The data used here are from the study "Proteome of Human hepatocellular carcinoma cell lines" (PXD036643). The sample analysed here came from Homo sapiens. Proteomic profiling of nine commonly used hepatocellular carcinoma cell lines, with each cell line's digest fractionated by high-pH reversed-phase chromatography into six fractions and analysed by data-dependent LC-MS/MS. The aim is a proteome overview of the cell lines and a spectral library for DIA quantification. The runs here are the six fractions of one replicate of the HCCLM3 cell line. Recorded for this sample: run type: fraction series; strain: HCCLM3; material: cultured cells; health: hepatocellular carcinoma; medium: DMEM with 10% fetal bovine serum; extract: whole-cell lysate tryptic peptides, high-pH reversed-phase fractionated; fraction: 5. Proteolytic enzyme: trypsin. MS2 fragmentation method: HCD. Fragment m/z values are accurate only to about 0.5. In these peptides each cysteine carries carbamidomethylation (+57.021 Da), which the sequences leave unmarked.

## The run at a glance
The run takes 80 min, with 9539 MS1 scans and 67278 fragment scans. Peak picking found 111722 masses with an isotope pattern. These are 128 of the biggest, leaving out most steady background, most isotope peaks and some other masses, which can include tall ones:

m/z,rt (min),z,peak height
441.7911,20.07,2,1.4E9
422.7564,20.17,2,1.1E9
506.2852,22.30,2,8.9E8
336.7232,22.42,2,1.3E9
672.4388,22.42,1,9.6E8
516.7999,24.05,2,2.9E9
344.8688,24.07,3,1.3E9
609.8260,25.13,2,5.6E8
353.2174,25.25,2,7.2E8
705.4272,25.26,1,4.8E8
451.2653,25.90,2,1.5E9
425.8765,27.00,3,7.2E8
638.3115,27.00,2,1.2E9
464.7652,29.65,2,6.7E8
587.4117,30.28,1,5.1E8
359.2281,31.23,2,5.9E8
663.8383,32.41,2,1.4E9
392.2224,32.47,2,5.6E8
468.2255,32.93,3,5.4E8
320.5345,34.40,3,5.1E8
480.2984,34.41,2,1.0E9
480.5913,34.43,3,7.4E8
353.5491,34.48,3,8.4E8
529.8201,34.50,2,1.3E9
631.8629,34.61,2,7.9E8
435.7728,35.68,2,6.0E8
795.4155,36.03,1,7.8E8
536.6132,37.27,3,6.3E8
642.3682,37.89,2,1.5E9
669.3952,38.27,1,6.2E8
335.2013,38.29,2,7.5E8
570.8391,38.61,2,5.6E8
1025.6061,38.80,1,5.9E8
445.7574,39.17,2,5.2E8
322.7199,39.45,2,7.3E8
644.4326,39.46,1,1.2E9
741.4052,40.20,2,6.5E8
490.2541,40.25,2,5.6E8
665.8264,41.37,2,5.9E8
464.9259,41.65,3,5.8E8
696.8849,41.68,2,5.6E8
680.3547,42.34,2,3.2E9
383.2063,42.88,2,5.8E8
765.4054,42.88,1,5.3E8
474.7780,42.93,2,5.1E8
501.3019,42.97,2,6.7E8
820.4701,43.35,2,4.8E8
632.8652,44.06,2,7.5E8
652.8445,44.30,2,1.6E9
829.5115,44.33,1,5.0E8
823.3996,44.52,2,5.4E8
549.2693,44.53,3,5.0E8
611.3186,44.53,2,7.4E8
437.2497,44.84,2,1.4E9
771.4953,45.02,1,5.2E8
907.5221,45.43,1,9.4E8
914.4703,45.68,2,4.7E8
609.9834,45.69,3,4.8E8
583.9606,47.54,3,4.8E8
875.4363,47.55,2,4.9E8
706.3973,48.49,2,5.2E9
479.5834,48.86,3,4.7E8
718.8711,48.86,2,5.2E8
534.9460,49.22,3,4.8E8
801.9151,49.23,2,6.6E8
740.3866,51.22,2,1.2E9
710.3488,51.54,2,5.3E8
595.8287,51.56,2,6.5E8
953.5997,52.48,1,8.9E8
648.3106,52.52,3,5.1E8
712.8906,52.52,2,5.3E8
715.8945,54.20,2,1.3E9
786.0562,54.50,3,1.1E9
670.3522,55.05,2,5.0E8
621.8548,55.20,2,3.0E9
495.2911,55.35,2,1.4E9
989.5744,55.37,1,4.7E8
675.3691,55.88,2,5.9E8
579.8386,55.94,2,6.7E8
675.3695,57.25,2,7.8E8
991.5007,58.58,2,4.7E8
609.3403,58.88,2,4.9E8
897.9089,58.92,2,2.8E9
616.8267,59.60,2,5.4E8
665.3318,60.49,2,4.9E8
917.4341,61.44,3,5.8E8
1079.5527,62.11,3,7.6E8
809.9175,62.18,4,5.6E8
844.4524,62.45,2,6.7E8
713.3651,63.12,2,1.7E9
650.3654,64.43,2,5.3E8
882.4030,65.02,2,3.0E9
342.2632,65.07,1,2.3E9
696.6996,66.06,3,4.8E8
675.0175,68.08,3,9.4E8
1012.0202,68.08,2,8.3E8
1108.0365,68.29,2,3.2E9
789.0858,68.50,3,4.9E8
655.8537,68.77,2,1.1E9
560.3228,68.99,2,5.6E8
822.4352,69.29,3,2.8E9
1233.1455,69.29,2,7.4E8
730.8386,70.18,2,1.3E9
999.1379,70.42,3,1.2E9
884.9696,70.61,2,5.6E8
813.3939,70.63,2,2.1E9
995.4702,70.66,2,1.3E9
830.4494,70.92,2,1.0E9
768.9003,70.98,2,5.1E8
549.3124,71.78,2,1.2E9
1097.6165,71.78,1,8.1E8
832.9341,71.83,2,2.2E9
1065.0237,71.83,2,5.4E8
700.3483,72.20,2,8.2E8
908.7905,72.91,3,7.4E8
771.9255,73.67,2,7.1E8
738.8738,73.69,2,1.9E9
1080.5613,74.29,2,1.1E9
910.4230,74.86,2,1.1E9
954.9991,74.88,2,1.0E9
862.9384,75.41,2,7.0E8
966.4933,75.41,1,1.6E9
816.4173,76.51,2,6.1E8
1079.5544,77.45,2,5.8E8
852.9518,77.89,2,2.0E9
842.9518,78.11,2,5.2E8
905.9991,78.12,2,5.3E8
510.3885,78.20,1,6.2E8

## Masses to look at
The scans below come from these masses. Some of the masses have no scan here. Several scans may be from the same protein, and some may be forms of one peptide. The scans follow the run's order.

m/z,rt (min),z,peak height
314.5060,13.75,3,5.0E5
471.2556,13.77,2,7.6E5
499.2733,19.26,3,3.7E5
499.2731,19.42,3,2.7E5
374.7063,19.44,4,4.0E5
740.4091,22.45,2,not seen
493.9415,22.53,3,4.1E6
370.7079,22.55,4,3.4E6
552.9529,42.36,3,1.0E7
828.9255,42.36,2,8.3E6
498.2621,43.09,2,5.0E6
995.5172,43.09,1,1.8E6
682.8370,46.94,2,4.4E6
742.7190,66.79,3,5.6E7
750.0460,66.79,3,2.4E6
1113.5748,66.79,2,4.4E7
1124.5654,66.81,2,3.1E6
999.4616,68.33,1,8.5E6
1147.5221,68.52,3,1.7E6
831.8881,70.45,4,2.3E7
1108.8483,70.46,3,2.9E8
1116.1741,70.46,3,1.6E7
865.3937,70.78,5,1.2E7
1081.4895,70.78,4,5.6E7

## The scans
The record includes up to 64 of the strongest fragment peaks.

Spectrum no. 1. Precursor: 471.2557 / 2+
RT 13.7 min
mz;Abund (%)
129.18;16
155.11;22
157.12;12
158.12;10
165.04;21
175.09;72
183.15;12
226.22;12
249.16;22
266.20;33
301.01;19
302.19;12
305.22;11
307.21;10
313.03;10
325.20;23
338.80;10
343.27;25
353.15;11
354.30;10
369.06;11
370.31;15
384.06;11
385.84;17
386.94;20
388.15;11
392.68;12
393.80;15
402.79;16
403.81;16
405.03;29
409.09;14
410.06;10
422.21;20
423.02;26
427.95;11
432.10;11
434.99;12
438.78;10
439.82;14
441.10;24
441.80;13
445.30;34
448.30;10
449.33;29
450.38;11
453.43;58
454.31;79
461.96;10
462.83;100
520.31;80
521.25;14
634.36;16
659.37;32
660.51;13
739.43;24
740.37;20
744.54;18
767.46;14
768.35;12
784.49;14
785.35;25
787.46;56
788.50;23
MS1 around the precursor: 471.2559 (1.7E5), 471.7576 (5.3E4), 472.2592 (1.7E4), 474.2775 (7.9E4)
Peptide matches:
* HQRPTFR - very high
From: Filamin-B (FLNB, O75369)
What each peak is: 520.31 y4, 175.09 y1, 787.46 y6-NH3, 266.20 b2, 659.37 y5-NH3, 788.50 y6-NH3 iso1, 249.16 b2-NH3, 422.21 b3, 402.79 y6^2, 521.25 y4 iso1, 767.46 b6, 660.51 y5-NH3 iso1, 157.12 y1-H2O, 338.80 y5^2

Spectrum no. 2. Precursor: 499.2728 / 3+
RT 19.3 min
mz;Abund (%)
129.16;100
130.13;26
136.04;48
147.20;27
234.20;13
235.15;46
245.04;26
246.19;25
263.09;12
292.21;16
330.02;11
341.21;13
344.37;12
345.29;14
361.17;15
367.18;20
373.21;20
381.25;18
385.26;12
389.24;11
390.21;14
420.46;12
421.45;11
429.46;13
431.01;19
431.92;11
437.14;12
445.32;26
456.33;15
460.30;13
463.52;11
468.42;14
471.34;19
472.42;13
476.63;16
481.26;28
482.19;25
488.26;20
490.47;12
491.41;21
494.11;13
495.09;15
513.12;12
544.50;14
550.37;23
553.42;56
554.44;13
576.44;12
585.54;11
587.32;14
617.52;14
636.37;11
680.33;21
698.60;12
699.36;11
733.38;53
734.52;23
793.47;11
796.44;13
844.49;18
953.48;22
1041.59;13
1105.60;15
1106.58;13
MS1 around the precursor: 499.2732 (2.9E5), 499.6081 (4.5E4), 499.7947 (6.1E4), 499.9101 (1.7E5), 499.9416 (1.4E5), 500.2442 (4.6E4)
Peptide matches:
* VYKPM[+15.9949]QPGPHVVK - very high
From: Filamin-B (FLNB, O75369)
What each peak is: 129.16 y1-H2O, 553.42 y10^2, 733.38 y7, 136.04 imm Y, 235.15 a2, 147.20 y1, 246.19 y2, 734.52 y7 iso1, 367.18 y7^2, 488.26 b4, 373.21 b3-H2O or b6-H2O^2, 431.01 b7^2 or y8^2, 844.49 y8-NH3, 1105.60 y10, 617.52 y11^2, 345.29 y3, 460.30 a4, 1106.58 y10 iso1, 263.09 b2, 576.44 b10^2, 636.37 y6

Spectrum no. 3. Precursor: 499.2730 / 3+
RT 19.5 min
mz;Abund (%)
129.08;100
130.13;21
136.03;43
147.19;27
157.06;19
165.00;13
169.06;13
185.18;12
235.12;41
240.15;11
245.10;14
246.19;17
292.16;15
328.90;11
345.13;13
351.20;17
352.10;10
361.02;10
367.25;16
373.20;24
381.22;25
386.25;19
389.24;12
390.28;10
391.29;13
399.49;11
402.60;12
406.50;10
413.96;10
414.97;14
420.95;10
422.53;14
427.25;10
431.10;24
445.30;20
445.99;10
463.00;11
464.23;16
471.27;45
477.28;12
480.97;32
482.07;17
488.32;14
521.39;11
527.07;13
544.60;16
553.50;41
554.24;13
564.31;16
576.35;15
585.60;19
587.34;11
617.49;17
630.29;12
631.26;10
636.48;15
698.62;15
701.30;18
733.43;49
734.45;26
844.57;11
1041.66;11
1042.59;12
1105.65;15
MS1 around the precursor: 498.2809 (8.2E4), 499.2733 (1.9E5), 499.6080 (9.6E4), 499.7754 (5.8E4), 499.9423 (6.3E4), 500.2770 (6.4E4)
The same precursor as scan 2 and at about the same time. Recurring here: that scan's y1, y2, y3, y6, y7, y7^2, y10 and y10^2.
Peptide matches:
* VYKPM[+15.9949]QPGPHVVK - very high
From: Filamin-B (FLNB, O75369)
What each peak is: 129.08 y1-H2O, 733.43 y7, 471.27 b4-NH3, 136.03 imm Y, 235.12 a2, 553.50 y10^2, 147.19 y1, 734.45 y7 iso1, 431.10 b7^2 or y8^2, 373.20 b3-H2O or b6-H2O^2, 246.19 y2, 464.23 y4-H2O, 367.25 y7^2, 576.35 b10^2, 1105.65 y10, 636.48 y6, 488.32 b4, 391.29 b3, 345.13 y3

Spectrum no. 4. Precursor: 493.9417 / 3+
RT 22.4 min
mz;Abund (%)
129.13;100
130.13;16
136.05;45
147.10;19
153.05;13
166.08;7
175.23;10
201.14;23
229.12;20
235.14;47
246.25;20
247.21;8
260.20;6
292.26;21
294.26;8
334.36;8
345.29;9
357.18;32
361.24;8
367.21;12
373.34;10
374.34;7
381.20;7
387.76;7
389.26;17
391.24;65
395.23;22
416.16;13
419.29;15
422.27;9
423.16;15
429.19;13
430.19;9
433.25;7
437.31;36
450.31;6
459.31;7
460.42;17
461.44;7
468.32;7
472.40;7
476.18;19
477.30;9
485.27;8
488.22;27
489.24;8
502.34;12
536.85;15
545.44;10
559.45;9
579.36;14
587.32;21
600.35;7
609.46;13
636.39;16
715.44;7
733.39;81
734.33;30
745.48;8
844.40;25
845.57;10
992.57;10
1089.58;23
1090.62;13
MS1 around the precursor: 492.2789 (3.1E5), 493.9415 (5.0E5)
Relative to scan 2, this peptide measures about 15.99 Da lighter. Shared peaks include that scan's y1, y2, y3, y6, y7 and y7^2. Moved by the same mass, divided by the ion's charge: scan 2's y10 to 1089.58, y10^2 to 545.44, y11^2 to 609.46.
Peptide matches:
* VYKPMQPGPHVVK - very high
From: Filamin-B (FLNB, O75369)
What each peak is: 129.13 y1-H2O, 733.39 y7, 391.24 b3, 235.14 a2, 136.05 imm Y, 734.33 y7 iso1, 844.40 b7, 1089.58 y10, 229.12 y2-NH3, 246.25 y2, 147.10 y1, 636.39 y6, 579.36 y5, 1090.62 y10 iso1, 609.46 y11^2, 367.21 y7^2, 845.57 b7 iso1, 992.57 y9, 545.44 y10^2, 559.45 b10-H2O^2, 345.29 y3, 600.35 y11-H2O^2

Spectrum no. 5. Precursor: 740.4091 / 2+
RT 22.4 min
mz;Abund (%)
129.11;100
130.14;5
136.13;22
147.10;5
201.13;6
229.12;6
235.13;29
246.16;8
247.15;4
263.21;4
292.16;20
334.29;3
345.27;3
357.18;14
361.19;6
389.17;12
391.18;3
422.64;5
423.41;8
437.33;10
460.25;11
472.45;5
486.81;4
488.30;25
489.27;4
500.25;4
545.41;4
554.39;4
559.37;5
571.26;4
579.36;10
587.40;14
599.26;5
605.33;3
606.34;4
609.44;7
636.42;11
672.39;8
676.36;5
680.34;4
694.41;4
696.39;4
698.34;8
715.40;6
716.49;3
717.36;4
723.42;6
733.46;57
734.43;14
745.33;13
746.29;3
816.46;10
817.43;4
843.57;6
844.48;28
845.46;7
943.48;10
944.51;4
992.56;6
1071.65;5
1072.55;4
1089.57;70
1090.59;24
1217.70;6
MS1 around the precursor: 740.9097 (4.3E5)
The same neutral mass as scan 4, in a different charge state and at about the same time. The peaks in common include scan 4's y2, y3, y5, y6, y7, y9, y10 and y10^2.
Peptide matches:
* VYKPMQPGPHVVK - very high
From: Filamin-B (FLNB, O75369)
What each peak is: 129.11 y1-H2O, 1089.57 y10, 733.46 y7, 235.13 a2, 844.48 b7, 488.30 b4, 1090.59 y10 iso1, 136.13 imm Y, 734.43 y7 iso1, 460.25 a4, 636.42 y6, 579.36 y5, 816.46 a7, 246.16 y2, 845.46 b7 iso1, 992.56 y9, 229.12 y2-NH3, 715.40 y7-H2O, 147.10 y1, 263.21 b2, 545.41 y10^2, 489.27 b4 iso1, 345.27 y3, 391.18 b3

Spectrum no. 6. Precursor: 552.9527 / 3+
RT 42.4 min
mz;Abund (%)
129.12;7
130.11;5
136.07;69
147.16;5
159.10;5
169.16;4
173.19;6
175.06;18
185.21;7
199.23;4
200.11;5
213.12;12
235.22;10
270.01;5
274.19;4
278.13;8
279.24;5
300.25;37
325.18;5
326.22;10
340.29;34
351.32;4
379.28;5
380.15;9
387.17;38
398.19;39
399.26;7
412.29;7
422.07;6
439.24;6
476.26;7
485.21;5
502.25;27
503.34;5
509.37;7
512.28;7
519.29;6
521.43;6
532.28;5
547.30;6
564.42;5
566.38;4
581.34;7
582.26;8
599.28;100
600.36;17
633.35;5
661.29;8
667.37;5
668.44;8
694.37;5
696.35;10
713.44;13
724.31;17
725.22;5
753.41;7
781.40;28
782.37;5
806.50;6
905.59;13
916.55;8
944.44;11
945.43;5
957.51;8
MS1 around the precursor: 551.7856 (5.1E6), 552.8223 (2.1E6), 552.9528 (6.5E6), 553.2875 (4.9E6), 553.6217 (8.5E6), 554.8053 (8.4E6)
Peptide matches:
* FIHPATGGYNPDLVR - very high
From: Filamin-B (FLNB, O75369)
What each peak is: 599.28 y5, 136.07 imm Y, 398.19 b3, 387.17 y3, 300.25 y5^2, 781.40 b8, 502.25 y4, 175.06 y1, 600.36 y5 iso1, 724.31 b7, 713.44 y6, 944.44 b9, 696.35 y6-NH3, 380.15 b3-H2O, 399.26 b3 iso1, 581.34 y5-H2O, 485.21 y4-NH3, 667.37 b6, 782.37 b8 iso1, 725.22 b7 iso1, 503.34 y4 iso1, 945.43 b9 iso1, 274.19 y2, 566.38 b5

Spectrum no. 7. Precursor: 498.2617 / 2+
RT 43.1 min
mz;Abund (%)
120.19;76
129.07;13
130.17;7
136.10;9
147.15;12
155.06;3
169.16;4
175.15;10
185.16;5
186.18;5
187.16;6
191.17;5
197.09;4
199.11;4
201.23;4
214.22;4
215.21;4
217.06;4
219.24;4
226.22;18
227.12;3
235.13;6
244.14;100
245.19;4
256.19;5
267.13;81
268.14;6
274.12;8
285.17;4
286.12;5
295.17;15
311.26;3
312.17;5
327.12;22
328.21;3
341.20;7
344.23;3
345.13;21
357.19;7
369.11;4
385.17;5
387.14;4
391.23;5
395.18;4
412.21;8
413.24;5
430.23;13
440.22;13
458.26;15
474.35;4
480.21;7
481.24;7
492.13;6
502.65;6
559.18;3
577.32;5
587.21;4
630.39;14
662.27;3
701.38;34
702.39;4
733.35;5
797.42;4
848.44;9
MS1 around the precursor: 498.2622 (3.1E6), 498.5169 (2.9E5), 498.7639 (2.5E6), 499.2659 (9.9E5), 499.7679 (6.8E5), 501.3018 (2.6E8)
Peptide matches:
* FFAGDTIPK - very high
From: Filamin-B (FLNB, O75369)
What each peak is: 244.14 y2, 267.13 a2, 701.38 y7, 226.22 y2-H2O, 295.17 b2, 458.26 y4, 630.39 y6, 440.22 y4-H2O, 129.07 y1-H2O, 147.15 y1, 848.44 y8, 357.19 y3, 702.39 y7 iso1, 395.18 a4

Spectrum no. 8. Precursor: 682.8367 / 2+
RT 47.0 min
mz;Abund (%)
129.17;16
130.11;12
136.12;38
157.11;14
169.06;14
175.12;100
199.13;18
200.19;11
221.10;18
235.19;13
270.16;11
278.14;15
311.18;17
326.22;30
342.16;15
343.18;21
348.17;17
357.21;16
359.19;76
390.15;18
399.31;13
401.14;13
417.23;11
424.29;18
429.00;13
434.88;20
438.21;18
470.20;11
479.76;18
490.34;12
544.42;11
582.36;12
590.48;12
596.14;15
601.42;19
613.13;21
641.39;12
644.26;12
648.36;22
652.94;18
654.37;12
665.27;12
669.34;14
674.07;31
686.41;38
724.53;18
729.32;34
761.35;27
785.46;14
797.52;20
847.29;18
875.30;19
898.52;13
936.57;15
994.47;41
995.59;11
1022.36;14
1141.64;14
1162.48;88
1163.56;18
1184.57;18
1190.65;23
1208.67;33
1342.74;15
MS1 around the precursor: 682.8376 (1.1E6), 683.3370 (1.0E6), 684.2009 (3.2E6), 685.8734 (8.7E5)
Peptide matches:
* YGGELVPHFPAR + a sodium ion in place of a proton (+21.982 Da) (site open) - high
From: Filamin-B (FLNB, O75369)
What each peak is: 175.12 y1, 674.07 prec-H2O^2, 326.22 y3-NH3, 1190.65 b11, 343.18 y3, 875.30 b8, 601.42 y11^2, 724.53 y6, 1184.57 y11-NH3, 221.10 b2, 936.57 y8, 278.14 b3, 1022.36 b9, 157.11 y1-H2O, 429.00 b4, 401.14 a4, 641.39 b6, 490.34 y4, 544.42 y9^2

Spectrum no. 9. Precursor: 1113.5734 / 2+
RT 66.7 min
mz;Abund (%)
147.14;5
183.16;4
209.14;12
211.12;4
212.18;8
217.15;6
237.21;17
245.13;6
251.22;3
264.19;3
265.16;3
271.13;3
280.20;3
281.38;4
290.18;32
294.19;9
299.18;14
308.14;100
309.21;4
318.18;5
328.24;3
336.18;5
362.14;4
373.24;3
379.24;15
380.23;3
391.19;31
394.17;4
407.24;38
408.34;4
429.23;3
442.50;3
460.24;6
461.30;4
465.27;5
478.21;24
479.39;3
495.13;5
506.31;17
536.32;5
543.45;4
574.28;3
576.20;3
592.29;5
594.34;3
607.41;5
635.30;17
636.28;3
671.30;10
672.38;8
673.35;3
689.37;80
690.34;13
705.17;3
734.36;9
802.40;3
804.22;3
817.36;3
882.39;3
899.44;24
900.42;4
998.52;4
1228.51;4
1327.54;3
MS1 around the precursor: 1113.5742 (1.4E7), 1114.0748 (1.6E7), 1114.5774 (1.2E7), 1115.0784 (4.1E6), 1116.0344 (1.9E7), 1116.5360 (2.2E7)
Peptide matches:
* GLHVVEVTYDDVPIPNSPFK - very high
From: Filamin-B (FLNB, O75369)
What each peak is: 308.14 b3, 689.37 y6, 407.24 b4, 290.18 b3-H2O, 391.19 y3, 478.21 y4, 899.44 y8, 506.31 b5, 635.30 b6, 379.24 a4, 690.34 y6 iso1, 671.30 y6-H2O, 734.36 b7, 294.19 y2, 460.24 y4-H2O, 607.41 a6, 147.14 y1, 592.29 y5, 900.42 y8 iso1, 408.34 b4 iso1, 1327.54 b12, 373.24 y3-H2O, 479.39 y4 iso1, 882.39 y8-NH3, 574.28 y5-H2O, 636.28 b6 iso1, 817.36 b8-H2O, 280.20 a3, 802.40 y7

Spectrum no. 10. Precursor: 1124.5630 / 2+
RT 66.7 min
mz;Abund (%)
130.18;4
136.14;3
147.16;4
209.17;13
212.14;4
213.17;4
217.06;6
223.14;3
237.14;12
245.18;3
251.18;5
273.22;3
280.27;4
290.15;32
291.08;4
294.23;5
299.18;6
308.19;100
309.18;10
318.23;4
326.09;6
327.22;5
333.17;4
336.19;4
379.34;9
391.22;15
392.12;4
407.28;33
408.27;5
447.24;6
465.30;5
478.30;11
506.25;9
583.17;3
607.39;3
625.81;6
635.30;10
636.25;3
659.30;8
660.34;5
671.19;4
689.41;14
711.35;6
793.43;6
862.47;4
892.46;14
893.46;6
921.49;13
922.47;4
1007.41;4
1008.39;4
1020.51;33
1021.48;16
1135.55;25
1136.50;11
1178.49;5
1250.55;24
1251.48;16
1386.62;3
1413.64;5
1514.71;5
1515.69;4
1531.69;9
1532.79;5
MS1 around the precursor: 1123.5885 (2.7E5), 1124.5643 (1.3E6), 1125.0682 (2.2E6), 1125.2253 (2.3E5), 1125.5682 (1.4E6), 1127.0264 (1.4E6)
Relative to scan 9, this peptide measures about 21.98 Da heavier. The peaks in common include that scan's b4, b5, b6, y1, y2, y3, y4 and y6.
Peptide matches:
* GLHVVEVTYDDVPIPNSPFK, carrying a sodium ion in place of a proton (+21.982 Da) at an undetermined site - high
From: Filamin-B (FLNB, O75369)
What each peak is: 308.19 b3, 407.28 b4, 290.15 b3-H2O, 1135.55 y10, 1250.55 y11 or b11, 391.22 y3, 689.41 y6, 921.49 y16^2, 1136.50 y10 iso1, 478.30 y4, 635.30 b6, 379.34 a4, 1531.69 a14, 506.25 b5, 408.27 b4 iso1, 294.23 y2, 1413.64 y12, 1514.71 y13, 147.16 y1, 392.12 y3 iso1, 1515.69 y13 iso1, 280.27 a3, 636.25 b6 iso1, 136.14 imm Y, 607.39 a6

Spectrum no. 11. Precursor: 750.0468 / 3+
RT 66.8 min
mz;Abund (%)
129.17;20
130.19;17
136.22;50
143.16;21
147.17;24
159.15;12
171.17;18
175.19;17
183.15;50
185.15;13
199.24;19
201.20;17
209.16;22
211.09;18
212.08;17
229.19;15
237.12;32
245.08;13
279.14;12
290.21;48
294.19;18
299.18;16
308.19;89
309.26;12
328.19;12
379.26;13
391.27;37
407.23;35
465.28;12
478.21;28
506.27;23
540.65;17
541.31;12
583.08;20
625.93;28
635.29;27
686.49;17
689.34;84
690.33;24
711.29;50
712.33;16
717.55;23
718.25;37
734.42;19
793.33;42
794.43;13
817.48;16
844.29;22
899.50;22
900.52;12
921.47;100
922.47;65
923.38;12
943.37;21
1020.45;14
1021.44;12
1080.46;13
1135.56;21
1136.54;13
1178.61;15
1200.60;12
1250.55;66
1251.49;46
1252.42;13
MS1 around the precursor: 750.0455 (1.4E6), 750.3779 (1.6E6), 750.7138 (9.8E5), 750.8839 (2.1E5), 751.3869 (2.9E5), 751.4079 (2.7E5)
Same neutral mass as scan 10, at another charge and at about the same time. The peaks in common include that scan's b6, y1, y2, y3, y4, y6, y10 and y16^2.
Peptide matches:
* GLHVVEVTYDDVPIPNSPFK + a sodium ion in place of a proton (+21.982 Da) (site open) - high
From: Filamin-B (FLNB, O75369)
What each peak is: 921.47 y16^2, 308.19 b3, 689.34 y6, 1250.55 y11 or b11, 136.22 imm Y, 290.21 b3-H2O, 391.27 y3, 407.23 b4, 478.21 y4, 625.93 y11^2 or b11^2, 635.29 b6, 690.33 y6 iso1, 147.17 y1, 506.27 b5, 899.50 y8, 143.16 a2, 1135.56 y10, 129.17 y1-H2O, 734.42 b7, 294.19 y2, 171.17 b2, 817.48 b8-H2O, 1136.54 y10 iso1, 379.26 a4, 900.52 y8 iso1

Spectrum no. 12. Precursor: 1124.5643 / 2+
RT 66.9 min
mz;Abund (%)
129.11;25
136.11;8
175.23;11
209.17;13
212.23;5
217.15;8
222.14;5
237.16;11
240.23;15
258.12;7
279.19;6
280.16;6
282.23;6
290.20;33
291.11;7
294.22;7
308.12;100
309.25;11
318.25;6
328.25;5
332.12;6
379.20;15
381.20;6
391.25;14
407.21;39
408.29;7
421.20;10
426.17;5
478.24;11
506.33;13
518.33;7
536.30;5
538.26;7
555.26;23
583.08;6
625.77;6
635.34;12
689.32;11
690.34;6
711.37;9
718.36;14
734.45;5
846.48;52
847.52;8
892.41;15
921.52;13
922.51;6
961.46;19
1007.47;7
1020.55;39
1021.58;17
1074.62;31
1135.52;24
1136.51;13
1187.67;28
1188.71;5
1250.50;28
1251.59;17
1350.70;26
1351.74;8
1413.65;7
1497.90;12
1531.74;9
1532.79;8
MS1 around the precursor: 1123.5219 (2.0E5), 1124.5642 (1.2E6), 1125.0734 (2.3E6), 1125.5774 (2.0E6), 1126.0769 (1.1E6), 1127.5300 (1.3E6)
The same precursor as scan 10 and at about the same time. Shared peaks include that scan's b6, y2, y3, y4, y6, y10, y12 and y16^2.
Peptide matches:
* GLHVVEVTYDDVPIPNSPFK + a sodium ion in place of a proton (+21.982 Da) (site open) - high
From: Filamin-B (FLNB, O75369)
What each peak is: 308.12 b3, 407.21 b4, 290.20 b3-H2O, 1250.50 b11 or y11, 129.11 y1-H2O, 1135.52 y10, 379.20 a4, 391.25 y3, 921.52 y16^2, 506.33 b5, 1136.51 y10 iso1, 635.34 b6, 689.32 y6, 478.24 y4, 1531.74 a14, 136.11 imm Y, 294.22 y2, 1413.65 y12, 408.29 b4 iso1, 280.16 a3, 690.34 y6 iso1, 734.45 b7

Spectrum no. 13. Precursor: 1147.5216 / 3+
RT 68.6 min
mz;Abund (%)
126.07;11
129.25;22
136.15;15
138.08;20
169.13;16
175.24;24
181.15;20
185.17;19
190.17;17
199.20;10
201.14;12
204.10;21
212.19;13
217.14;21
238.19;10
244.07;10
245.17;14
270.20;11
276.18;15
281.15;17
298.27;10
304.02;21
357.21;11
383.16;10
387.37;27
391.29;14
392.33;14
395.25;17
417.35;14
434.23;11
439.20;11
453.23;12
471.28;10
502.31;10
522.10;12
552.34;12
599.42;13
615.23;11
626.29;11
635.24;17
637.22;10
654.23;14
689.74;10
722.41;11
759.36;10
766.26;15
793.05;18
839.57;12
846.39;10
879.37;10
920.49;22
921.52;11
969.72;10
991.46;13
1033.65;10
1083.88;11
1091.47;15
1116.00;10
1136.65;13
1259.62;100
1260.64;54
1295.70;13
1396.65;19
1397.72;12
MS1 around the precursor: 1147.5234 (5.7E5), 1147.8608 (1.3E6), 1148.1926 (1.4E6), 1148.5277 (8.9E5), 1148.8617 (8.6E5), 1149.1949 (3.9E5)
Against scan 6, the neutral mass is about 1783.71 Da heavier. Shared peaks include that scan's y1, y3, y4 and y5.
Peptide matches:
* IMCDDEDIKDSPYMAFIHPATGGYNPDLVR - high
From: Filamin-B (FLNB, O75369)
What each peak is: 1259.62 y12, 1260.64 y12 iso1, 387.37 y3, 175.24 y1, 217.14 a2, 1396.65 y13, 635.24 b5, 136.15 imm Y, 1091.47 y10 or b18^2, 245.17 b2, 599.42 y5, 1397.72 y13 iso1, 357.21 y6^2, 879.37 b7, 502.31 y4

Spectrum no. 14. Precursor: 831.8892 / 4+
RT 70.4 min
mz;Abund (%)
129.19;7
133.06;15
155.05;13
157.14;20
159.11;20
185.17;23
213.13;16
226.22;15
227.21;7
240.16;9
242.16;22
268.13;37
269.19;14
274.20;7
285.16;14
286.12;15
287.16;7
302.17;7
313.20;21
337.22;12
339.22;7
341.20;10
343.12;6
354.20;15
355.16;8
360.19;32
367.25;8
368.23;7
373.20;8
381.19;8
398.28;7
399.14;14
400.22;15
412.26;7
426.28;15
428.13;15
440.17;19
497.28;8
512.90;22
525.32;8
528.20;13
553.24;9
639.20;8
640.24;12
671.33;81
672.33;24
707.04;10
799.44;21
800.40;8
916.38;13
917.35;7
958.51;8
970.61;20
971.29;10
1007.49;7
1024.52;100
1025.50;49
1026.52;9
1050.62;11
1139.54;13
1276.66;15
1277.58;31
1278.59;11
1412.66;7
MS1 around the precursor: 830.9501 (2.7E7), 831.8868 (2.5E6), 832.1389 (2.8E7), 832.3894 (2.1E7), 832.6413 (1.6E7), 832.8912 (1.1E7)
Peptide matches:
* ALGALVDSCAPGLCPDWESWDPQKPVDNAR - very high
From: Filamin-B (FLNB, O75369)
What each peak is: 1024.52 y9, 671.33 y6, 1025.50 y9 iso1, 360.19 y3, 672.33 y6 iso1, 185.17 b2, 242.16 b3, 512.90 y9^2, 799.44 y7, 313.20 b4, 970.61 y16^2, 157.14 a2 or y1-H2O, 159.11 imm W, 426.28 b5, 400.22 y7^2, 285.16 a4, 1139.54 y10, 640.24 b7, 1050.62 y17^2, 707.04 y12^2, 525.32 b6, 800.40 y7 iso1, 958.51 b10, 497.28 a6, 1007.49 y9-NH3, 1412.66 y12, 398.28 a5, 343.12 y3-NH3

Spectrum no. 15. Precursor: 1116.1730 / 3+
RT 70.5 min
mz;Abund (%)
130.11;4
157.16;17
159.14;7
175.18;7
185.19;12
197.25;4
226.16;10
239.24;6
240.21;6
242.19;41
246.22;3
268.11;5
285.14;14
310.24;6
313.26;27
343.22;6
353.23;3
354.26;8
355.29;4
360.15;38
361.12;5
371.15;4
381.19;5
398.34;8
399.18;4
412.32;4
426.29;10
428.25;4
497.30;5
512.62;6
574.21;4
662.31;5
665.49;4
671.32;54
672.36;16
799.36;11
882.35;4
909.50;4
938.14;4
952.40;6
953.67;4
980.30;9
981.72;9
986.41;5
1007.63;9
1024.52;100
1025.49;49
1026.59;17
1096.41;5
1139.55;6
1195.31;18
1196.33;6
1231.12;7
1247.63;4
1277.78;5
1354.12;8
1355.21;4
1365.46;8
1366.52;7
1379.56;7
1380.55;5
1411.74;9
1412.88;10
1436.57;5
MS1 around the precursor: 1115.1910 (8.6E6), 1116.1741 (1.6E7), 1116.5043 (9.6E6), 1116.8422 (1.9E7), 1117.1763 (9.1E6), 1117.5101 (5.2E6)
Compared with scan 14, the neutral mass is about 21.97 Da heavier. Shared peaks include that scan's b4, b5, y3, y6, y7, y9, y10 and y12. Moved by the same mass: scan 14's b7 to 662.31, b10 to 980.30.
Peptide matches:
* ALGALVDSCAPGLCPDWESWDPQKPVDNAR and a sodium ion in place of a proton (+21.982 Da), position not fixed by the fragments - high
From: Filamin-B (FLNB, O75369)
What each peak is: 1024.52 y9, 671.32 y6, 1025.49 y9 iso1, 242.19 b3, 360.15 y3, 313.26 b4, 157.16 a2 or y1-H2O, 672.36 y6 iso1, 285.14 a4, 185.19 b2, 799.36 y7, 426.29 b5, 1412.88 y12, 980.30 b10, 1007.63 y9-NH3, 1411.74 y24^2, 398.34 a5, 159.14 imm W, 175.18 y1, 1139.55 y10, 343.22 y3-NH3, 497.30 a6, 662.31 b7, 1436.57 b26^2, 361.12 y3 iso1, 1247.63 b13, 574.21 y5, 246.22 y2

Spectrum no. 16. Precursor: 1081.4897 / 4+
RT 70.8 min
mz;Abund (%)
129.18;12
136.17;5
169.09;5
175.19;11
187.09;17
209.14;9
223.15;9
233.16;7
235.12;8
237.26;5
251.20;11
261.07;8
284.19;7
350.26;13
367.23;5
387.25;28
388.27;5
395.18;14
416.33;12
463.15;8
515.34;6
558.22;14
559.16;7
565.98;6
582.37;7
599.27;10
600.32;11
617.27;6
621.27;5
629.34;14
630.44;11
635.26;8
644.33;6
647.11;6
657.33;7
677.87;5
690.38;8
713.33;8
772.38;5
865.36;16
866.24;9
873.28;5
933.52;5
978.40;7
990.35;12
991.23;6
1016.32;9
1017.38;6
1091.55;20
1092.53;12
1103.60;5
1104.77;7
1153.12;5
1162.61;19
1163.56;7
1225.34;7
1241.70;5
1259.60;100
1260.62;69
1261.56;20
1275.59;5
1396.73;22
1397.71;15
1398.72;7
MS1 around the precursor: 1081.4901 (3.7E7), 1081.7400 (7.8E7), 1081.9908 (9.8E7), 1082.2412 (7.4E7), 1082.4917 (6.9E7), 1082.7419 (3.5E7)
Relative to scan 13, this peptide measures about 882.39 Da heavier. The peaks in common include that scan's y1, y3, y5, y12 and y13.
Peptide matches:
* EPGEYAVHIMCDDEDIKDSPYMAFIHPATGGYNPDLVR - high
From: Filamin-B (FLNB, O75369)
What each peak is: 1259.60 y12, 1260.62 y12 iso1, 387.25 y3, 1396.73 y13, 1091.55 y10, 1162.61 y11, 865.36 b8-H2O, 1397.71 y13 iso1, 629.34 b6-H2O, 558.22 b5-H2O, 395.18 b4-H2O, 990.35 y9, 1092.53 y10 iso1, 175.19 y1, 599.27 y5, 866.24 b8-H2O iso1, 209.14 b2-H2O, 713.33 y6, 978.40 b9-H2O, 559.16 b5-H2O iso1, 1163.56 y11 iso1, 284.19 b3, 1225.34 y22^2, 647.11 b6, 991.23 y9 iso1, 644.33 b11^2, 388.27 y3 iso1, 136.17 imm Y, 1103.60 y20^2, 933.52 y8, 1241.70 y12-H2O

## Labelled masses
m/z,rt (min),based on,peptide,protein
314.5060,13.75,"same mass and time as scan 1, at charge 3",HQRPTFR,FLNB
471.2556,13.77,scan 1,HQRPTFR,FLNB
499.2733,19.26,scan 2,VYKPM[+15.9949]QPGPHVVK,FLNB
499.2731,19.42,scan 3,VYKPM[+15.9949]QPGPHVVK,FLNB
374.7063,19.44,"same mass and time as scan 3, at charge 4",VYKPM[+15.9949]QPGPHVVK,FLNB
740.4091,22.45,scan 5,VYKPMQPGPHVVK,FLNB
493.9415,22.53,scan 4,VYKPMQPGPHVVK,FLNB
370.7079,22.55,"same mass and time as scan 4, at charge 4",VYKPMQPGPHVVK,FLNB
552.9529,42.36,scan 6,FIHPATGGYNPDLVR,FLNB
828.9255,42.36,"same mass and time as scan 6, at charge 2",FIHPATGGYNPDLVR,FLNB
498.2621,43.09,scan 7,FFAGDTIPK,FLNB
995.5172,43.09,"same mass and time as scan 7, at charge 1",FFAGDTIPK,FLNB
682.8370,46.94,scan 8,"YGGELVPHFPAR, carrying a sodium ion in place of a proton (+21.982 Da) at an undetermined site",FLNB
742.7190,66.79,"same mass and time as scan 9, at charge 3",GLHVVEVTYDDVPIPNSPFK,FLNB
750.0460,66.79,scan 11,"GLHVVEVTYDDVPIPNSPFK and a sodium ion in place of a proton (+21.982 Da), position not fixed by the fragments",FLNB
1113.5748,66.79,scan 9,GLHVVEVTYDDVPIPNSPFK,FLNB
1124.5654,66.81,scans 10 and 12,GLHVVEVTYDDVPIPNSPFK with a sodium ion in place of a proton (+21.982 Da) (unlocalised),FLNB
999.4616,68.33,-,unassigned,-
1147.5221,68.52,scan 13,IMCDDEDIKDSPYMAFIHPATGGYNPDLVR,FLNB
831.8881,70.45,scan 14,ALGALVDSCAPGLCPDWESWDPQKPVDNAR,FLNB
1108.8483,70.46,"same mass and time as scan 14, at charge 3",ALGALVDSCAPGLCPDWESWDPQKPVDNAR,FLNB
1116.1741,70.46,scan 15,"ALGALVDSCAPGLCPDWESWDPQKPVDNAR and a sodium ion in place of a proton (+21.982 Da), position not fixed by the fragments",FLNB
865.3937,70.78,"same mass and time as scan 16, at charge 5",EPGEYAVHIMCDDEDIKDSPYMAFIHPATGGYNPDLVR,FLNB
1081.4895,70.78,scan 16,EPGEYAVHIMCDDEDIKDSPYMAFIHPATGGYNPDLVR,FLNB

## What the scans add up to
- Scans 1, 2, 3, 4, 5, 6, 7, 8, 9, 10, 11, 12, 13, 14, 15 and 16: 9 peptides of Filamin-B (FLNB, O75369). These scans cover residues 67-73, 170-199, 417-429, 431-439, 612-649, 1208-1219 and 1300-1319 of its 2602 residues.